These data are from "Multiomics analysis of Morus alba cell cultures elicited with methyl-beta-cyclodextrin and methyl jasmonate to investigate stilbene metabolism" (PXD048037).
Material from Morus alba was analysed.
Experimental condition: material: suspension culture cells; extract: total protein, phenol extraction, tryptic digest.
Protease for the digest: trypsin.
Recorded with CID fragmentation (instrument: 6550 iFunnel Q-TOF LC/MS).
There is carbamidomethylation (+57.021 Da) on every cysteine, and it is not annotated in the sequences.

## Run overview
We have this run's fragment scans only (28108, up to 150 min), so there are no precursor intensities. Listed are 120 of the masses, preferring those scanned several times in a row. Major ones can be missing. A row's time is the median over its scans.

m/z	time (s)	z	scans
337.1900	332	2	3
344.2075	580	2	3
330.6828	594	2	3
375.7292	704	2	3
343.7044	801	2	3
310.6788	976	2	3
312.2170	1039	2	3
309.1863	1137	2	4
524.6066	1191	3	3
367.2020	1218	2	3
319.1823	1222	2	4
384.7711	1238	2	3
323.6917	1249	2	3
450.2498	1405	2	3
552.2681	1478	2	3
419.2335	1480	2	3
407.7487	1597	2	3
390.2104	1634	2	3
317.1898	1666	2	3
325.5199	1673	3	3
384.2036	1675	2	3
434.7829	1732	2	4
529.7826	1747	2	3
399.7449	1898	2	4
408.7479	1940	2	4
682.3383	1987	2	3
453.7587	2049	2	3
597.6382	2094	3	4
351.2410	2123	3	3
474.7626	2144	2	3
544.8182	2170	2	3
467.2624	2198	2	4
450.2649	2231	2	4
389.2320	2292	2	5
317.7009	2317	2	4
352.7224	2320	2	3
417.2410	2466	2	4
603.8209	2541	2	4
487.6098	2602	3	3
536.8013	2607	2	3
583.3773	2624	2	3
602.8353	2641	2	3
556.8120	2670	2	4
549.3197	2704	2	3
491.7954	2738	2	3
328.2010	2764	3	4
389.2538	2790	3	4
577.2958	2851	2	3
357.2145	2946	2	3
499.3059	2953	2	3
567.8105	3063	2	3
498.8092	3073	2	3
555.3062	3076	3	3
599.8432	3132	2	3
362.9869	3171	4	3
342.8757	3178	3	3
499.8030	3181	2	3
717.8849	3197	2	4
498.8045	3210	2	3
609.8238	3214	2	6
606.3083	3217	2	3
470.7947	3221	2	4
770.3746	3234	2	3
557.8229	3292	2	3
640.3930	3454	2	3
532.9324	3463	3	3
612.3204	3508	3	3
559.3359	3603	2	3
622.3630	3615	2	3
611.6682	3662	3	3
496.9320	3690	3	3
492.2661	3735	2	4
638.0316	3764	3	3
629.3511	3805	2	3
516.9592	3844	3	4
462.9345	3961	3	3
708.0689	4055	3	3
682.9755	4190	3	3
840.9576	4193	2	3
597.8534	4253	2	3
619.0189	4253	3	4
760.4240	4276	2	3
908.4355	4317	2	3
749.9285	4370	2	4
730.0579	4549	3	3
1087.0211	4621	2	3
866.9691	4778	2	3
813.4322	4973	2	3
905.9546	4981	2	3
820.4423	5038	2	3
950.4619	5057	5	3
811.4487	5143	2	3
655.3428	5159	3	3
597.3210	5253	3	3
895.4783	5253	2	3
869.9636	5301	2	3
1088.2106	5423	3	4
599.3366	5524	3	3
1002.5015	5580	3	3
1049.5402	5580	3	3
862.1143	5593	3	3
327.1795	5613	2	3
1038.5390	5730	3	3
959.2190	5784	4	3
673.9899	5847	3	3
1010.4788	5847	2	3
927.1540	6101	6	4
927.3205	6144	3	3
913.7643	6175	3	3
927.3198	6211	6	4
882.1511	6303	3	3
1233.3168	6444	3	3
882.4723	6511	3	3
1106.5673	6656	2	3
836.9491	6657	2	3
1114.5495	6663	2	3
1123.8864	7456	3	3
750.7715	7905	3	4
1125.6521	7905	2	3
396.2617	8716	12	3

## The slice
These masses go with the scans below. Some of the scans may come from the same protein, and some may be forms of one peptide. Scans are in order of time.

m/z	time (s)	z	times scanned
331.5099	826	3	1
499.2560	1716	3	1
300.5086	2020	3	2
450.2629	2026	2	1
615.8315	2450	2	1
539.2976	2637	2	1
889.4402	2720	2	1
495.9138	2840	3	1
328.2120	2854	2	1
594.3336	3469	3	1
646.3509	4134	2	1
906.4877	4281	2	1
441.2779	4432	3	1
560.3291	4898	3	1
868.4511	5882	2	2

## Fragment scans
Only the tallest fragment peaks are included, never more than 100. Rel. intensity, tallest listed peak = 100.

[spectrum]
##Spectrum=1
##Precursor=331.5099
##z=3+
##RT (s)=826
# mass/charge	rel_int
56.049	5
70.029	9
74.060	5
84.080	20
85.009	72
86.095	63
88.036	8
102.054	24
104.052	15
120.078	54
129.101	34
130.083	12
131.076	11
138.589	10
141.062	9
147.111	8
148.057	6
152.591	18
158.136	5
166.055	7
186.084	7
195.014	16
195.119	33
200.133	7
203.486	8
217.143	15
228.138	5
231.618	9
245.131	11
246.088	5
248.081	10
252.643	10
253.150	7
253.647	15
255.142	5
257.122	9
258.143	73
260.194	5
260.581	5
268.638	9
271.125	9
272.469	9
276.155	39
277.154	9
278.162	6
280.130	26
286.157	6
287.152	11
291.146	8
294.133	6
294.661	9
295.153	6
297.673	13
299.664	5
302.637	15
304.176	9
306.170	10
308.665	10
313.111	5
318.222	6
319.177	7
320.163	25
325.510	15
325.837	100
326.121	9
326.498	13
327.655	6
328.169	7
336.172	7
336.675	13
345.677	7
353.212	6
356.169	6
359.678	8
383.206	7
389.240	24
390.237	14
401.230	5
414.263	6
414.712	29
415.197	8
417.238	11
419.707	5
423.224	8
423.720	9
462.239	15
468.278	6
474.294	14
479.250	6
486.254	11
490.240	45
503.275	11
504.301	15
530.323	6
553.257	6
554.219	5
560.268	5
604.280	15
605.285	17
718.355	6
Candidate: FRGENLEK (prob. 98%)
From: Putative aldo-keto reductase 1 (L484_024588, W9RQW4, Morus notabilis)
Identified fragments: y1^2 74.06 | immonium K-NH3 84.08 | immonium L/I 86.10 | immonium E 102.05 | immonium F 120.08 | y1-H2O 129.10 | y1 147.11 | b2^2 152.59 | y2-H2O 258.14 | y2 276.16 | b2-NH3 287.15 | b5-NH3^2 294.13 | b2 304.18 | prec-H2O^3 325.51 | prec-NH3^3 325.84 | y6-H2O^2 336.17 | y3 389.24 | b7-H2O^2 414.71 | b7-NH3^2 415.20 | y7^2 423.22 | y4-NH3 486.25 | b4 490.24 | y4 503.28 | b5 604.28

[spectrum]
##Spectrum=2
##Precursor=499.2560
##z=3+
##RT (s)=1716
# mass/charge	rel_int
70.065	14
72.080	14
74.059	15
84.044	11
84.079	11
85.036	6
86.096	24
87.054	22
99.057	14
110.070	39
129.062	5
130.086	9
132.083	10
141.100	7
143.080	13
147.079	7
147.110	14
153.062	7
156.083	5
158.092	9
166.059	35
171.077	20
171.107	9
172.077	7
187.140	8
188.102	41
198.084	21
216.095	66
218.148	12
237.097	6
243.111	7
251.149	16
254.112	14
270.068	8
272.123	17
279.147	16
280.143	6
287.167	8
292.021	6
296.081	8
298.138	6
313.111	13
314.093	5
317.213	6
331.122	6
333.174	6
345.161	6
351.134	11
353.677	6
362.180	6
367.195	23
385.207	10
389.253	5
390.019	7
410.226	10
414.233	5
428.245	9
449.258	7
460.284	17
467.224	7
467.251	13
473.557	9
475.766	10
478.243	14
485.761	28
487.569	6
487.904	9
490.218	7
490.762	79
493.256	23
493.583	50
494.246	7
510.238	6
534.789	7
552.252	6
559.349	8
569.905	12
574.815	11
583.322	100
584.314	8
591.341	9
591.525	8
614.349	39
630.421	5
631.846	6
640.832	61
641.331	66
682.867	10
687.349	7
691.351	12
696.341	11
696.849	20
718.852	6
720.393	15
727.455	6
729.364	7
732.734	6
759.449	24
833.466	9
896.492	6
Candidate: not identified

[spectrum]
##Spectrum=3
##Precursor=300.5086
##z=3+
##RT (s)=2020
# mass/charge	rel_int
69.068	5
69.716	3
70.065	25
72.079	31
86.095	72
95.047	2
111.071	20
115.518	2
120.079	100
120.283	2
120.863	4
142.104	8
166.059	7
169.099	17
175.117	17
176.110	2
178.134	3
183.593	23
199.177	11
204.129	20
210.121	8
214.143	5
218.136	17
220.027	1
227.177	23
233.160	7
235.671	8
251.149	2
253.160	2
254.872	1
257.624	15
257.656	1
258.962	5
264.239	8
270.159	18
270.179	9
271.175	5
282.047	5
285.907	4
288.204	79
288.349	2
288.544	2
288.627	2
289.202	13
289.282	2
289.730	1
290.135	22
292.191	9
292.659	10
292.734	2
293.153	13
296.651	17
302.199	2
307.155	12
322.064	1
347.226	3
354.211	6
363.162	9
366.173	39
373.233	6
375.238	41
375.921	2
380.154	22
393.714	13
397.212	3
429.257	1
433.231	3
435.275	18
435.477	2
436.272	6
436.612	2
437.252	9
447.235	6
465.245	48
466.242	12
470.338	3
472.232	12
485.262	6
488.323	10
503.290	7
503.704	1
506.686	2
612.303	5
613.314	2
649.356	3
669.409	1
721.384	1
Candidate: IHDVFIR (prob. 95%)
From: Putative aldo-keto reductase 1 (L484_024588, W9RQW4, Morus notabilis)
Identified fragments: immonium V 72.08 | immonium L/I 86.10 | immonium F 120.08 | y1 175.12 | b3^2 183.59 | y3^2 218.14 | b2 251.15 | y2-NH3 271.18 | y2 288.20 | b3 366.17 | y6^2 393.71 | y3 435.28 | b4-H2O 447.24 | b4 465.25 | b5 612.30 | y5 649.36

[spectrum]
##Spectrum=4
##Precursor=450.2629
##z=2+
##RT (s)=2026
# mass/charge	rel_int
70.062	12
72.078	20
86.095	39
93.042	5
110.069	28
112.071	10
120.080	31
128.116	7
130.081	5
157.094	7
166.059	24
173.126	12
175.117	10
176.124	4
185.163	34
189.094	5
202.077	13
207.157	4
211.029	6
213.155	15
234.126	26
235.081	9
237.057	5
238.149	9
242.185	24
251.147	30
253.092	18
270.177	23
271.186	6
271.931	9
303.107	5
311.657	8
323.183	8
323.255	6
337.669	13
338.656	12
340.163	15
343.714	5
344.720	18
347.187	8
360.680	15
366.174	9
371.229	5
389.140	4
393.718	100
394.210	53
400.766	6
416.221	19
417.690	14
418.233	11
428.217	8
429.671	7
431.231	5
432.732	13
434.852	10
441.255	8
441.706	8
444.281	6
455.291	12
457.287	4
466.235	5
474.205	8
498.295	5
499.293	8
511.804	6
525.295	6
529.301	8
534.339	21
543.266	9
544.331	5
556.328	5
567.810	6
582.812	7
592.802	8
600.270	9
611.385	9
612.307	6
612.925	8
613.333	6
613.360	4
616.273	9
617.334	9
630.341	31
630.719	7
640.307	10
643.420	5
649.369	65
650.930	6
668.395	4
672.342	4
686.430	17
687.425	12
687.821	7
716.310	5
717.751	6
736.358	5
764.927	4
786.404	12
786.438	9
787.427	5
Same neutral mass as scan 3, in a different charge state and at about the same time. The peaks in common include scan 3's b2, b3, b5, y1, y5 and y6^2.
Candidate: IHDVFIR (prob. 90%)
From: Putative aldo-keto reductase 1 (L484_024588, W9RQW4, Morus notabilis)
Identified fragments: immonium V 72.08 | immonium L/I 86.10 | immonium H 110.07 | immonium F 120.08 | y1 175.12 | b2 251.15 | b3 366.17 | y6^2 393.72 | prec-H2O^2 441.26 | y4 534.34 | b5 612.31 | y5 649.37 | y6 786.44

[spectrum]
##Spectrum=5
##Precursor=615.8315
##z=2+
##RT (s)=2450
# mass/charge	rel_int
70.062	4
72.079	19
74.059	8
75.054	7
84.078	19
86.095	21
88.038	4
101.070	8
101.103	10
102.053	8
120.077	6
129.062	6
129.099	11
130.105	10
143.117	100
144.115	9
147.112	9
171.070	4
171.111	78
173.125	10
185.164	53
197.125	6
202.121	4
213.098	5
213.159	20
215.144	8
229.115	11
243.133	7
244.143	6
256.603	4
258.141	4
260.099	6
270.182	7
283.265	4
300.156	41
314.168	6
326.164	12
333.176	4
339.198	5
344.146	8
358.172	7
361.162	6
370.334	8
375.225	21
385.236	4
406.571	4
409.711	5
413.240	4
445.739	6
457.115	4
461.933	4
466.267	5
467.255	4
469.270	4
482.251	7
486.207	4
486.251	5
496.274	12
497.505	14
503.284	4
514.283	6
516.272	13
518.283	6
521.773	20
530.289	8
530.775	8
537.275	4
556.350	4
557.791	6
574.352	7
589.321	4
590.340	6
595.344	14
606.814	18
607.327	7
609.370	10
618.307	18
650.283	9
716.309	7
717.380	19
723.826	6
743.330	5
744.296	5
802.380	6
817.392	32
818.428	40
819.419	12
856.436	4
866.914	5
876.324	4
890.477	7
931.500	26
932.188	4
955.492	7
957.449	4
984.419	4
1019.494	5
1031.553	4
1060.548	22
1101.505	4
Candidate: AVELTVDQVEK (prob. 99%)
From: cysteine desulfurase (L484_007761, W9RYP8, Morus notabilis)
Identified fragments: immonium V 72.08 | immonium T 74.06 | immonium L/I 86.10 | immonium D 88.04 | immonium Q 101.07 | a2 143.12 | y1 147.11 | b2 171.11 | internal VE 229.12 | internal EL 243.13 | y2-H2O 258.14 | b3 300.16 | y3 375.23 | y7^2 409.71 | b4 413.24 | y8^2 466.27 | y4-NH3 486.25 | b5-H2O 496.27 | y4 503.28 | b5 514.28 | y9-H2O^2 521.77 | y9^2 530.78 | b6-H2O 595.34 | prec-NH3^2 607.33 | y5 618.31 | y6 717.38 | y7 818.43 | b8 856.44 | y8 931.50 | b9 955.49 | y9 1060.55

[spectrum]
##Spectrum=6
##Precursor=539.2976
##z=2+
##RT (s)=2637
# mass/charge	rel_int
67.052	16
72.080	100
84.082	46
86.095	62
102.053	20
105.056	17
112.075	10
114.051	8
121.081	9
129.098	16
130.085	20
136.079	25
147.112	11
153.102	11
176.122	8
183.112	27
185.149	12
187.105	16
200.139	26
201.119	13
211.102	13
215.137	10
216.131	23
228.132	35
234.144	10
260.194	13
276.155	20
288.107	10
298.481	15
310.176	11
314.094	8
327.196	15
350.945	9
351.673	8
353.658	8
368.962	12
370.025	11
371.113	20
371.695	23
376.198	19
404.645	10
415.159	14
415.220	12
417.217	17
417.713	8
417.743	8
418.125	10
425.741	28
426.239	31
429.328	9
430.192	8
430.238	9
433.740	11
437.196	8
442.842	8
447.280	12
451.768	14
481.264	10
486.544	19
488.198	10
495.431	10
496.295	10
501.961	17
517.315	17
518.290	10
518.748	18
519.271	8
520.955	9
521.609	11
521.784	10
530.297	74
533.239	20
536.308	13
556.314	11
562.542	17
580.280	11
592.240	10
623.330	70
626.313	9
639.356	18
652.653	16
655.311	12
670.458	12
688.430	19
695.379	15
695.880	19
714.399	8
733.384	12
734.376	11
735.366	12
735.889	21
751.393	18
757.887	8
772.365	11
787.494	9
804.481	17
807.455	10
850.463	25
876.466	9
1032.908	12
Candidate: QVVQSFLEK (prob. 65%); else anything else (prob. 35%)
From: DEK-C domain-containing protein (L484_003140, W9SBG9, Morus notabilis), if the peptide is right
Identified fragments: immonium V 72.08 | immonium L/I 86.10 | y1-NH3 130.09 | y1 147.11 | a2 200.14 | b2-NH3 211.10 | b2 228.13 | y2 276.16 | b3-NH3 310.18 | b3 327.20 | y6^2 376.20 | y7-NH3^2 417.22 | y7^2 425.74 | y4-H2O 518.29 | y4-NH3 519.27 | prec-H2O^2 530.30 | y4 536.31 | y5 623.33 | y6-H2O 733.38 | y6-NH3 734.38 | y6 751.39 | y7 850.46

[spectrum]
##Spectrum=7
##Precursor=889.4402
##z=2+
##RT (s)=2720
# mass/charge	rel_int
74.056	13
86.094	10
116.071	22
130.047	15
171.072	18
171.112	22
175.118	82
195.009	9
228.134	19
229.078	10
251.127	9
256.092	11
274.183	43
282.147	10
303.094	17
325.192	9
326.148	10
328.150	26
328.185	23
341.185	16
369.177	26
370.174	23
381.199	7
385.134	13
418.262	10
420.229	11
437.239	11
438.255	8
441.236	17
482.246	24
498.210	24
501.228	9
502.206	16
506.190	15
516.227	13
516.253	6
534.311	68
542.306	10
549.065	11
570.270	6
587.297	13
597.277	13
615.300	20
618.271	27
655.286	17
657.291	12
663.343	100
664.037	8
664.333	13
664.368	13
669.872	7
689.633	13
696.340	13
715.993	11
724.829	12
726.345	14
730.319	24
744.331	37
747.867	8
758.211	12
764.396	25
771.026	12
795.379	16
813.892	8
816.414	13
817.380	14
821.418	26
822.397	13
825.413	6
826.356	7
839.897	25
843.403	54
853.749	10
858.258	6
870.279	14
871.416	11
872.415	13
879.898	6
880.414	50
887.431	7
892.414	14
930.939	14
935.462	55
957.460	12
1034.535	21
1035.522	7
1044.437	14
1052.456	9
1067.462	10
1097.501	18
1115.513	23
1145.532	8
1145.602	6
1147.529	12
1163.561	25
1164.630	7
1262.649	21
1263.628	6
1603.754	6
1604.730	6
Candidate: IGTDEVEVNGTPEYVR (prob. 99%)
From: Putative aldo-keto reductase 1 (L484_024588, W9RQW4, Morus notabilis)
Identified fragments: immonium L/I 86.09 | b2 171.11 | y1 175.12 | y2 274.18 | internal TPE 328.15 | internal VEV 328.19 | b4-H2O 369.18 | y3-NH3 420.23 | b5-H2O 498.21 | b5 516.23 | a6 587.30 | b6-H2O 597.28 | b6 615.30 | y5 663.34 | y12^2 696.34 | b7-H2O 726.35 | b7 744.33 | y6 764.40 | y14-H2O^2 795.38 | y7 821.42 | b8-H2O 825.41 | b8 843.40 | prec-H2O^2 880.41 | y8 935.46 | b9 957.46 | y9 1034.54 | b11-H2O 1097.50 | b11 1115.51 | y10 1163.56 | y11 1262.65 | b15 1603.75

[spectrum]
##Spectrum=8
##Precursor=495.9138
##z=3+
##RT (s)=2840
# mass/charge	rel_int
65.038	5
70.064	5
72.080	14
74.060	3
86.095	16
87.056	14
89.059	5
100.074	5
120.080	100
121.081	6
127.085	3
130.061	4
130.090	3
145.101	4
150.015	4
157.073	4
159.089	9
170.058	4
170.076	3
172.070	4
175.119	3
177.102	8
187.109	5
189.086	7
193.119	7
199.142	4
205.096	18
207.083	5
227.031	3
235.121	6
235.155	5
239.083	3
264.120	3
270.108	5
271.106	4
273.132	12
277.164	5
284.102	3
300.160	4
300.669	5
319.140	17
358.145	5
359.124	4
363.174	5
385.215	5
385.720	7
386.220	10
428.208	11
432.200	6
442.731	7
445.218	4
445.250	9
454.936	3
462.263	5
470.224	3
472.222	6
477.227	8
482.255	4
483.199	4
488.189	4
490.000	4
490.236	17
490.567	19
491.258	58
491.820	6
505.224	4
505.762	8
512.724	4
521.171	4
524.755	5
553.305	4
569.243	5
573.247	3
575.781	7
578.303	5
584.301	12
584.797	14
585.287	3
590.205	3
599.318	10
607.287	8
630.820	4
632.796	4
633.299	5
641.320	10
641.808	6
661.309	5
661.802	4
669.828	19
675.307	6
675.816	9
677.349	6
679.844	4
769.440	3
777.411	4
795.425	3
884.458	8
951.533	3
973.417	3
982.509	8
Candidate: FGNWPDGIHSTVR (prob. 99%)
From: Activator of 90 kDa heat shock protein ATPase-1-like protein (L484_028032, W9SFX3, Morus notabilis)
Identified fragments: immonium P 70.06 | immonium V 72.08 | immonium T 74.06 | immonium L/I 86.10 | immonium N 87.06 | immonium F 120.08 | immonium W 159.09 | internal GN 172.07 | y1 175.12 | a2 177.10 | internal ST 189.09 | b2 205.10 | internal PDG 270.11 | b3 319.14 | y7^2 385.22 | y8^2 442.73 | y4 462.26 | a4 477.23 | y9-H2O^2 482.26 | b4-NH3 488.19 | prec-NH3^3 490.24 | prec-NH3^3 M+1 490.57 | y9^2 491.26 | b4 505.22 | y10-NH3^2 575.78 | y10^2 584.30 | y10^2 M+1 584.80 | y5 599.32 | y11-NH3^2 632.80 | y11-NH3^2 M+1 633.30 | y11^2 641.32 | y12-NH3^2 661.31 | y12^2 669.83 | y7 769.44 | y8 884.46

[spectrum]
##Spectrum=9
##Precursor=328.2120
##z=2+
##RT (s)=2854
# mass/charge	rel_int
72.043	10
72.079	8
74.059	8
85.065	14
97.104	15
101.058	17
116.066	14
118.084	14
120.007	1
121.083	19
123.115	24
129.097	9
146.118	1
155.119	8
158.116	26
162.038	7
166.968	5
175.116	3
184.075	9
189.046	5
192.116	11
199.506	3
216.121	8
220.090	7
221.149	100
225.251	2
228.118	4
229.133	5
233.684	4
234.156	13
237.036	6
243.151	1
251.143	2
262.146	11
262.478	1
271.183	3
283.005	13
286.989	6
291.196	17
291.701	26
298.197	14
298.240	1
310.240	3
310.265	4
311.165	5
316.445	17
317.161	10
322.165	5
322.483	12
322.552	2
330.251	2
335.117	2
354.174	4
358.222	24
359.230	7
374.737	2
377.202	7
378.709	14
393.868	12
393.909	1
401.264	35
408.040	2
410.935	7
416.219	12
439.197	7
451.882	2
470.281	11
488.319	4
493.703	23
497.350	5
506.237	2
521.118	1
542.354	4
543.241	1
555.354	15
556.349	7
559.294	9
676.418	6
Candidate: no reliable match

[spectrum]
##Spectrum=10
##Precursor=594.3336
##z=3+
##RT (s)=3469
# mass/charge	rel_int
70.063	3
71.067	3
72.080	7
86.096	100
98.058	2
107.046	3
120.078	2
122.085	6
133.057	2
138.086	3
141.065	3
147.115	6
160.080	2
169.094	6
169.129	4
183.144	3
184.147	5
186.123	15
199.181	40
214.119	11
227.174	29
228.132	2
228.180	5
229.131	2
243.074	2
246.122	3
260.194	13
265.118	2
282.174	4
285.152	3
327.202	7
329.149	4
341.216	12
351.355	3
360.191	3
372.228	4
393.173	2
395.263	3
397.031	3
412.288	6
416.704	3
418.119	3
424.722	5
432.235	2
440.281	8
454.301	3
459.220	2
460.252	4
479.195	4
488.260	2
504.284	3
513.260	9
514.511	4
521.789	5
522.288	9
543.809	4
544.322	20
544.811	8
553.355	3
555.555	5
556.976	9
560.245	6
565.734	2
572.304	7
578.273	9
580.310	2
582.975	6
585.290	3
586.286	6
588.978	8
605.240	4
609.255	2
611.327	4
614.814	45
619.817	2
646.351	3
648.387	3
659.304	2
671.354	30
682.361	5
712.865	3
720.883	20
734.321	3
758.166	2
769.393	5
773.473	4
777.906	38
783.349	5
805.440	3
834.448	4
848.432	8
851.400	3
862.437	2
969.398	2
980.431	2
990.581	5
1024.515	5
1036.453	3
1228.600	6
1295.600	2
Candidate: none found

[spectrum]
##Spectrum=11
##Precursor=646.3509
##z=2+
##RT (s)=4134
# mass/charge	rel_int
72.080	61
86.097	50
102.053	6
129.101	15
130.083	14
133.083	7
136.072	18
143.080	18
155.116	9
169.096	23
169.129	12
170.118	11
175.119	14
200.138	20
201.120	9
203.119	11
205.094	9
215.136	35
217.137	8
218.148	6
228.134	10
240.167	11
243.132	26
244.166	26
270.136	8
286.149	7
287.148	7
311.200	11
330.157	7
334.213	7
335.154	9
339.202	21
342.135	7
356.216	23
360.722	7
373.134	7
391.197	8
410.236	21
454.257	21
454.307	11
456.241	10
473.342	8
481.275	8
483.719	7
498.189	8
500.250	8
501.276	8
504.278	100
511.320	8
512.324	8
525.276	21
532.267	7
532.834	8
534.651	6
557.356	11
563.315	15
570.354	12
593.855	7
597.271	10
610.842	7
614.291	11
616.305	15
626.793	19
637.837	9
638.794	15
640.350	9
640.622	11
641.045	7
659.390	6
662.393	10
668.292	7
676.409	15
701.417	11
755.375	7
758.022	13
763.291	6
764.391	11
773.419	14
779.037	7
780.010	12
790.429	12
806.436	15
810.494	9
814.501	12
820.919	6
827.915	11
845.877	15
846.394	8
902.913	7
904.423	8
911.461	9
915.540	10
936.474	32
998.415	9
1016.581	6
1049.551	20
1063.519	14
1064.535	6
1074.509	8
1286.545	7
Candidate: EIIYDFGPLPK (prob. 99%)
From: Delta-1-pyrroline-5-carboxylate dehydrogenase 12A1 (L484_007630, W9QIA3, Morus notabilis)
Identified fragments: immonium L/I 86.10 | a1 102.05 | y1-H2O 129.10 | immonium Y 136.07 | a2 215.14 | b2 243.13 | y2 244.17 | b3 356.22 | y4 454.31 | b4-H2O 501.28 | y5 511.32 | y9^2 525.28 | b5-H2O 616.31 | prec-NH3^2 637.84 | y7 773.42 | y8 936.47 | y9 1049.55

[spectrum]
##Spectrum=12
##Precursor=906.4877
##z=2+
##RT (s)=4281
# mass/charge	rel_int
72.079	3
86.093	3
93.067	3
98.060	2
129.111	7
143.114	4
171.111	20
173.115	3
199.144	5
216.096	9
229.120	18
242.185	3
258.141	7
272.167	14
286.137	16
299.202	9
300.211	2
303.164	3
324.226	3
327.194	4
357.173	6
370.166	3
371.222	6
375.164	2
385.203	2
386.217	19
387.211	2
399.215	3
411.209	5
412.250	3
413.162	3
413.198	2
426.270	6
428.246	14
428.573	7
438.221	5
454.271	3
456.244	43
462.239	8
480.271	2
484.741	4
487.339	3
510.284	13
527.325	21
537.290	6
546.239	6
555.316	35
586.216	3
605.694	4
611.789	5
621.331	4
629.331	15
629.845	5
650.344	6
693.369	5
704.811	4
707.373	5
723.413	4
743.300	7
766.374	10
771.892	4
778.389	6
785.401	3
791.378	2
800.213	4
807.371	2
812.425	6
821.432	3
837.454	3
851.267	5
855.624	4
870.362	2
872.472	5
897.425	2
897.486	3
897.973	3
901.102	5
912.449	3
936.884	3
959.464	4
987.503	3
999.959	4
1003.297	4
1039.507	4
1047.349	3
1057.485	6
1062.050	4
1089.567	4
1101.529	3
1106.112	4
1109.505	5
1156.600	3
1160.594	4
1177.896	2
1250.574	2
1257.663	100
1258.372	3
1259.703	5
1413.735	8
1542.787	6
Candidate: AVVEGVPANSFLEINPR (prob. 99%)
From: Putative aldo-keto reductase 1 (L484_024588, W9RQW4, Morus notabilis)
Identified fragments: immonium V 72.08 | b2 171.11 | internal VV 199.14 | a3 242.19 | y2 272.17 | internal VEG 286.14 | y3 386.22 | a5 428.25 | b5 456.24 | b6 555.32 | y11^2 629.33 | y13^2 707.37 | b8 723.41 | y14^2 771.89 | y15-H2O^2 812.43 | y15^2 821.43 | b9 837.45 | prec-H2O^2 897.49 | prec-NH3^2 897.97 | y9 1089.57 | y10 1160.59 | y11 1257.66 | y13 1413.74 | y14 1542.79

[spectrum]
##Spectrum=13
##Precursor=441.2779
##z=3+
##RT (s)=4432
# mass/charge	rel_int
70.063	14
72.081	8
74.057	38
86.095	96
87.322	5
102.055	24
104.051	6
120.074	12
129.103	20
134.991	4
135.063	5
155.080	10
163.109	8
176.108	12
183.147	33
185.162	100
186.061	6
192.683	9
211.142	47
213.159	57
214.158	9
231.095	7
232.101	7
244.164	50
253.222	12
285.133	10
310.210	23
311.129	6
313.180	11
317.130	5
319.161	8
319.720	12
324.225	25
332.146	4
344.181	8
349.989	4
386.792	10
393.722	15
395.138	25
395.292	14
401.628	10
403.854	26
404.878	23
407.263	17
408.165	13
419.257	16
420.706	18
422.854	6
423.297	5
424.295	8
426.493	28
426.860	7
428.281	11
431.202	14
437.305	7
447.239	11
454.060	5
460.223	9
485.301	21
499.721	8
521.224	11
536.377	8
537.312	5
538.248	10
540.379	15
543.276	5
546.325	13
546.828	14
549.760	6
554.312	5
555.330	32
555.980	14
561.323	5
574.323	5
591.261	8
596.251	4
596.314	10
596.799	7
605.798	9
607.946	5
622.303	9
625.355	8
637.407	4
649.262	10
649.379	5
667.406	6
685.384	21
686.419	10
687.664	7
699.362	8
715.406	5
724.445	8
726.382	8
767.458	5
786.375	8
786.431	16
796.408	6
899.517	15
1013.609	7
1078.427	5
Candidate: LVPLLTEAGALPK (prob. 99%)
From: Glutaredoxin (X2C0H0, Morus alba)
Identified fragments: immonium P 70.06 | immonium V 72.08 | immonium L/I 86.10 | immonium E 102.06 | y1-H2O 129.10 | a2 185.16 | b2 213.16 | y2 244.16 | b3 310.21 | internal PLL 324.23 | internal LTE 344.18 | y8^2 393.72 | b4 423.30 | y4 428.28 | y5 485.30 | b5 536.38 | y11-H2O^2 546.33 | y11-H2O^2 M+1 546.83 | internal PLLTE 554.31 | y11^2 555.33 | internal PLLTEA 625.36 | y7 685.38 | y8 786.43 | y9 899.52

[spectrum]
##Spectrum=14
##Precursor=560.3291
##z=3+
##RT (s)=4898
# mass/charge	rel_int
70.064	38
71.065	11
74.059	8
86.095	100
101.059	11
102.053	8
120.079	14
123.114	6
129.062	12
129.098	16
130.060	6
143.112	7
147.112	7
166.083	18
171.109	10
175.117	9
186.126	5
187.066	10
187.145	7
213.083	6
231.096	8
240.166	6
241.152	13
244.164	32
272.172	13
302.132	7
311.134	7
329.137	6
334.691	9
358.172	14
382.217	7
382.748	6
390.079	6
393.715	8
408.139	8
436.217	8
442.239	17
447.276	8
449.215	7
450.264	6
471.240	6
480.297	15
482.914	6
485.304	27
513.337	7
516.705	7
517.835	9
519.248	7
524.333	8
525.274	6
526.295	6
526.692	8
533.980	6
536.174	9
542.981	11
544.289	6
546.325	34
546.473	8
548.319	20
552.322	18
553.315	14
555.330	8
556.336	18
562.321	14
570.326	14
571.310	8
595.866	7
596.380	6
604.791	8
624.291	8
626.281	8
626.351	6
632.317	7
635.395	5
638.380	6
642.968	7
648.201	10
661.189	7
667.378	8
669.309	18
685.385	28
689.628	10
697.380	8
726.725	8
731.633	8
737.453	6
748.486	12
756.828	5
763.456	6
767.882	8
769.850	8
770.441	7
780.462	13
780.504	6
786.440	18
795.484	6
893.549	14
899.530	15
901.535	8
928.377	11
Relative to scan 13, the neutral mass is about 357.15 Da heavier. Recurring here: that scan's y2, y5, y7, y8, y8^2, y9 and y11^2. Moved by the same mass: scan 13's b2 to 570.33 (b5 here), b3 to 667.38 (b6 here), b4 to 780.46 (b7 here), b5 to 893.55 (b8 here).
Candidate: (carb)-EGKLVPLLTEAGALPK (prob. 65%); else EGK(carb)LVPLLTEAGALPK (prob. 15%); else anything else (prob. 20%)
From: Glutaredoxin (X2C0H0, Morus alba), if the peptide is right
Identified fragments (top candidate): immonium P 70.06 | y1^2 74.06 | immonium L/I 86.10 | immonium E 102.05 | y1 147.11 | internal TE 231.10 | y2 244.16 | internal TEA 302.13 | b3 358.17 | b7-NH3^2 382.22 | y8^2 393.72 | b8^2 447.28 | y9^2 450.26 | y5 485.30 | y11-H2O^2 546.33 | b5-H2O 552.32 | b10-H2O^2 553.32 | y11^2 555.33 | y6 556.34 | b10^2 562.32 | b5 570.33 | y12-H2O^2 595.87 | b12^2 626.35 | b6 667.38 | y7 685.39 | b7 780.46 | y8 786.44 | b8 893.55 | y9 899.53

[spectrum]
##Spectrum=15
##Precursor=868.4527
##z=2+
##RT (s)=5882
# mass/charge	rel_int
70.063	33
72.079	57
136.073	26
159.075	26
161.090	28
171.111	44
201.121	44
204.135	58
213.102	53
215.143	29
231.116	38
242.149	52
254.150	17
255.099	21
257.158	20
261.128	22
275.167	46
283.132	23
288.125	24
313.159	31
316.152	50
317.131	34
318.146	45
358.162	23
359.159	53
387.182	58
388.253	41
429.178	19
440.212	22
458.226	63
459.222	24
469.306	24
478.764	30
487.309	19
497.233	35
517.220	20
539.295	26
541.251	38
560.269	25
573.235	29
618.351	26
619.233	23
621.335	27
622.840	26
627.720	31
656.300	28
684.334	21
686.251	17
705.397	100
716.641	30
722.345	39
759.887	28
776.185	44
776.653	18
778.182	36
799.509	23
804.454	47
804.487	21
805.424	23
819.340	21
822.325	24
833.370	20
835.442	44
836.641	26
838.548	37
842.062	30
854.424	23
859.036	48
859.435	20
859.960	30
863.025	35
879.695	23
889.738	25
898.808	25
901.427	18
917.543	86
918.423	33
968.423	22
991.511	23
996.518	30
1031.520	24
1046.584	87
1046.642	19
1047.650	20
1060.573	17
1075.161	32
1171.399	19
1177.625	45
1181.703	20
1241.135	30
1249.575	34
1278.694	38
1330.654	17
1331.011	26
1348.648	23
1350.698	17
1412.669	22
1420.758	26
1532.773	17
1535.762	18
Candidate: VTDAATMEIVSMVLAGK (prob. 99%)
From: acetylglutamate kinase (L484_014915, W9QZE4, Morus notabilis)
Identified fragments: immonium V 72.08 | b2 201.12 | y2 204.14 | internal LAG 242.15 | y3-H2O 257.16 | y3 275.17 | b3 316.15 | internal VSM 318.15 | b4 387.18 | y4 388.25 | b5-H2O 440.21 | b5 458.23 | b6-H2O 541.25 | y6 618.35 | y7 705.40 | y15-NH3^2 759.89 | y8 804.45 | b8 819.34 | prec-H2O^2 859.44 | y9 917.54 | b10 1031.52 | y10 1046.58 | y11 1177.63 | b12 1249.58 | y12 1278.69 | b13-H2O 1330.65 | b13 1348.65 | y14 1420.76 | b15 1532.77 | y15 1535.76

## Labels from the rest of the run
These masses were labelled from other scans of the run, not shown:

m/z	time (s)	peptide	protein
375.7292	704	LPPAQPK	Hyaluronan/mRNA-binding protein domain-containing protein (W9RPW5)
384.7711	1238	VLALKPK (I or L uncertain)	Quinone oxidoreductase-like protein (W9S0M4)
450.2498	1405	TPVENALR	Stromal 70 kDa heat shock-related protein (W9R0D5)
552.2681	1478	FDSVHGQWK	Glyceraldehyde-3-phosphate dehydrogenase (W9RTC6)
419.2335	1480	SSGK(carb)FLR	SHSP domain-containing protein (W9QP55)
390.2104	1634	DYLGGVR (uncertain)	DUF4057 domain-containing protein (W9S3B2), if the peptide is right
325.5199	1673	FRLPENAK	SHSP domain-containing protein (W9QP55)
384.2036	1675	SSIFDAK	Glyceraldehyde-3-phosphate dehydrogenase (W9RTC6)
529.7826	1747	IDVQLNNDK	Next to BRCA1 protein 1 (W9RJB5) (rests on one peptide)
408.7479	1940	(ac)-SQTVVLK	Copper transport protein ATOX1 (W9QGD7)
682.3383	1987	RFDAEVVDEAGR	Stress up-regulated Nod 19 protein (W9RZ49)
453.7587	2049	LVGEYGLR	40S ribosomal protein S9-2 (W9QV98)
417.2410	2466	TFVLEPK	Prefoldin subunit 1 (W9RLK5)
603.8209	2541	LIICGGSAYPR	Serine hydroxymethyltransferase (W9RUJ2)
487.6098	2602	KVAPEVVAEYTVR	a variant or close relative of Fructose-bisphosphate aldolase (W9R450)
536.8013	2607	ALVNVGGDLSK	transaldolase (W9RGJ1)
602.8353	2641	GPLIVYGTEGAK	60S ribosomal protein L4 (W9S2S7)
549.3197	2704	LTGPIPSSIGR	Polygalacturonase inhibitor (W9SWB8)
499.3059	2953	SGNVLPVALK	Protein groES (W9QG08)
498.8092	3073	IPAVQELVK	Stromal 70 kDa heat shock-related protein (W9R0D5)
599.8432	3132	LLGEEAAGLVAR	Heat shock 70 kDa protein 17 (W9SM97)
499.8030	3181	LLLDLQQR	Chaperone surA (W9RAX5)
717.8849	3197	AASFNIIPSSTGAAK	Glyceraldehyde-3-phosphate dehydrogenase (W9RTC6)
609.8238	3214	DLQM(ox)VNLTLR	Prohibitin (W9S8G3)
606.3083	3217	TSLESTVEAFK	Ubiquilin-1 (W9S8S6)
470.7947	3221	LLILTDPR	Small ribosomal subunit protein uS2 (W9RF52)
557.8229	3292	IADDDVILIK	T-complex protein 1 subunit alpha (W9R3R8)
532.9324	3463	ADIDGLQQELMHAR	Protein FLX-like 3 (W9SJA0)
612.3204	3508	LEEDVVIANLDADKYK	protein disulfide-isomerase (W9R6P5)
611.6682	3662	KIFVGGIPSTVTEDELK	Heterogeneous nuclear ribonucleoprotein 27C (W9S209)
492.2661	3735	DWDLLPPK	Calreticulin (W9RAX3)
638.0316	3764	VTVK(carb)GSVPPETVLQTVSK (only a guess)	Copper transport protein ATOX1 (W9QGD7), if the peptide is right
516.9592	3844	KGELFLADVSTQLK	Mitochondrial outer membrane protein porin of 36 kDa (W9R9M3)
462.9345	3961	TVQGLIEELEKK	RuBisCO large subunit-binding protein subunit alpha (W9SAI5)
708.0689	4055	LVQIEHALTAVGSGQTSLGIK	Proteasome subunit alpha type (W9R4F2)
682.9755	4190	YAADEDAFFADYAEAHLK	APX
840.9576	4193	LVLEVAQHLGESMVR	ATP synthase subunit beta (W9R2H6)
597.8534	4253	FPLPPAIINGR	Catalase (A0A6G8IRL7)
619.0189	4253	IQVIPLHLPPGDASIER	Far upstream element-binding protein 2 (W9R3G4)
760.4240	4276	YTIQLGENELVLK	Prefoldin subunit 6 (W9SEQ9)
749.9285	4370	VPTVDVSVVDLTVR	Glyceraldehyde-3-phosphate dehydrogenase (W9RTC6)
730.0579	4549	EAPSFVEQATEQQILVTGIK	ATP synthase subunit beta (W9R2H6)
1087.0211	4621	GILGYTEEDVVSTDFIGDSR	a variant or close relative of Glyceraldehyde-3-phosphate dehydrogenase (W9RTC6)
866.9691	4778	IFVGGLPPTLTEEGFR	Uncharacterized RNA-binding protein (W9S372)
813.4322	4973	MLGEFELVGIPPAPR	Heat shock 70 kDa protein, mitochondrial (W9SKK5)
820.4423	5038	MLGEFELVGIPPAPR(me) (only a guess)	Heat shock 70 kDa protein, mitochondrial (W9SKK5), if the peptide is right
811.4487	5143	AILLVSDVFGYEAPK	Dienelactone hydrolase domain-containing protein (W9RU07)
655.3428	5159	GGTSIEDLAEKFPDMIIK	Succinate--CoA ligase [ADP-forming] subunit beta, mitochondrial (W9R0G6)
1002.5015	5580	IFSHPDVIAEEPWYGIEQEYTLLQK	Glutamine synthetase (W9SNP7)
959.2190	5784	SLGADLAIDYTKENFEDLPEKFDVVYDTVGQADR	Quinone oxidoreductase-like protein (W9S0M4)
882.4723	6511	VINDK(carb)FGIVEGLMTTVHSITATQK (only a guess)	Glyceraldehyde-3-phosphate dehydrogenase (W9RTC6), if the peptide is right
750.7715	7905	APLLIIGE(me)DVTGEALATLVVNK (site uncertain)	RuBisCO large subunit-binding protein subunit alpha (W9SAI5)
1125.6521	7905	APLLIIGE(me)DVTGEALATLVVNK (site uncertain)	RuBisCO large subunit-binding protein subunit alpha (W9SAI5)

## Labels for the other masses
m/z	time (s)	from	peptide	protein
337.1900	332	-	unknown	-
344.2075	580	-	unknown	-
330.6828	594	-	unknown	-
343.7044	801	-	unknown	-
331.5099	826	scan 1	FRGENLEK	Putative aldo-keto reductase 1 (W9RQW4)
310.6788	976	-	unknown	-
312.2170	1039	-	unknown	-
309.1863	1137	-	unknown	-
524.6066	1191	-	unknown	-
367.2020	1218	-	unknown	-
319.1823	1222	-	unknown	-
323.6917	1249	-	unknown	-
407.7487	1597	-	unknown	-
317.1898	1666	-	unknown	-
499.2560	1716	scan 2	unknown	-
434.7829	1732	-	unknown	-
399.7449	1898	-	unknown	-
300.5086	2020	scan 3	IHDVFIR	Putative aldo-keto reductase 1 (W9RQW4)
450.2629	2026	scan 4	IHDVFIR	Putative aldo-keto reductase 1 (W9RQW4)
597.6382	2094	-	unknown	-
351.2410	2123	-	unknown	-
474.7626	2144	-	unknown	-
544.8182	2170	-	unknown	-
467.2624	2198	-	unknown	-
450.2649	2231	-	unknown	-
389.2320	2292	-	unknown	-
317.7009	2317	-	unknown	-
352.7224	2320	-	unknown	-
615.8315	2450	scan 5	AVELTVDQVEK	cysteine desulfurase (W9RYP8)
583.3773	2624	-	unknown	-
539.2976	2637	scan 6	QVVQSFLEK (uncertain)	DEK-C domain-containing protein (W9SBG9), if the peptide is right
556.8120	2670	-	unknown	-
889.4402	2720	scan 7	IGTDEVEVNGTPEYVR	Putative aldo-keto reductase 1 (W9RQW4)
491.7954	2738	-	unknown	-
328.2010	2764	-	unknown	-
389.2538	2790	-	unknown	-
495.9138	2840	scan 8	FGNWPDGIHSTVR	Activator of 90 kDa heat shock protein ATPase-1-like protein (W9SFX3)
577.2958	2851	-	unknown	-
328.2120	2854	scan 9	unknown	-
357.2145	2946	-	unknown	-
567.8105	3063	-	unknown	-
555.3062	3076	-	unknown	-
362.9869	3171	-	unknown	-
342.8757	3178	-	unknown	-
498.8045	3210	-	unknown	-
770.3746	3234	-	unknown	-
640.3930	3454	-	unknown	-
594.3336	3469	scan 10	unknown	-
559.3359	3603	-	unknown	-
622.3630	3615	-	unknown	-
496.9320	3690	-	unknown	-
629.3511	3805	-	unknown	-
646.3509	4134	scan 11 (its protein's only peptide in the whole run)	EIIYDFGPLPK	Delta-1-pyrroline-5-carboxylate dehydrogenase 12A1 (W9QIA3) (rests on one peptide)
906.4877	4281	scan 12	AVVEGVPANSFLEINPR	Putative aldo-keto reductase 1 (W9RQW4)
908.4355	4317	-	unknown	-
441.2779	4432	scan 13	LVPLLTEAGALPK	Glutaredoxin (X2C0H0)
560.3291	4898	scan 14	(carb)-EGKLVPLLTEAGALPK (uncertain)	Glutaredoxin (X2C0H0), if the peptide is right
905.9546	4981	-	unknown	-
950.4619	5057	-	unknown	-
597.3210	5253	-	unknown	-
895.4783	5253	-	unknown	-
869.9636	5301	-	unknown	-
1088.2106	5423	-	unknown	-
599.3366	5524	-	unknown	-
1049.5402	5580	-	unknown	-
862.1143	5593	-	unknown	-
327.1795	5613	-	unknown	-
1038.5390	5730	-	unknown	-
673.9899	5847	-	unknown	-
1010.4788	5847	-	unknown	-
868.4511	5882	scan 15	VTDAATMEIVSMVLAGK	acetylglutamate kinase (W9QZE4)
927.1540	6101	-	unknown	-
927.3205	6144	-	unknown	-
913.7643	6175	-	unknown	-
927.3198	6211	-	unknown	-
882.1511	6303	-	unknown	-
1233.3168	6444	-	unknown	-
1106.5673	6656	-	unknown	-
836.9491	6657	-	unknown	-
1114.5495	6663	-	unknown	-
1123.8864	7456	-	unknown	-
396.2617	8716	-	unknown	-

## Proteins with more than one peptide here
- Scans 1, 3, 4, 7 and 12: 4 peptides of Putative aldo-keto reductase 1 (L484_024588, W9RQW4, Morus notabilis). These scans cover residues 96-111, 222-246 and 325-331 of its 694 residues.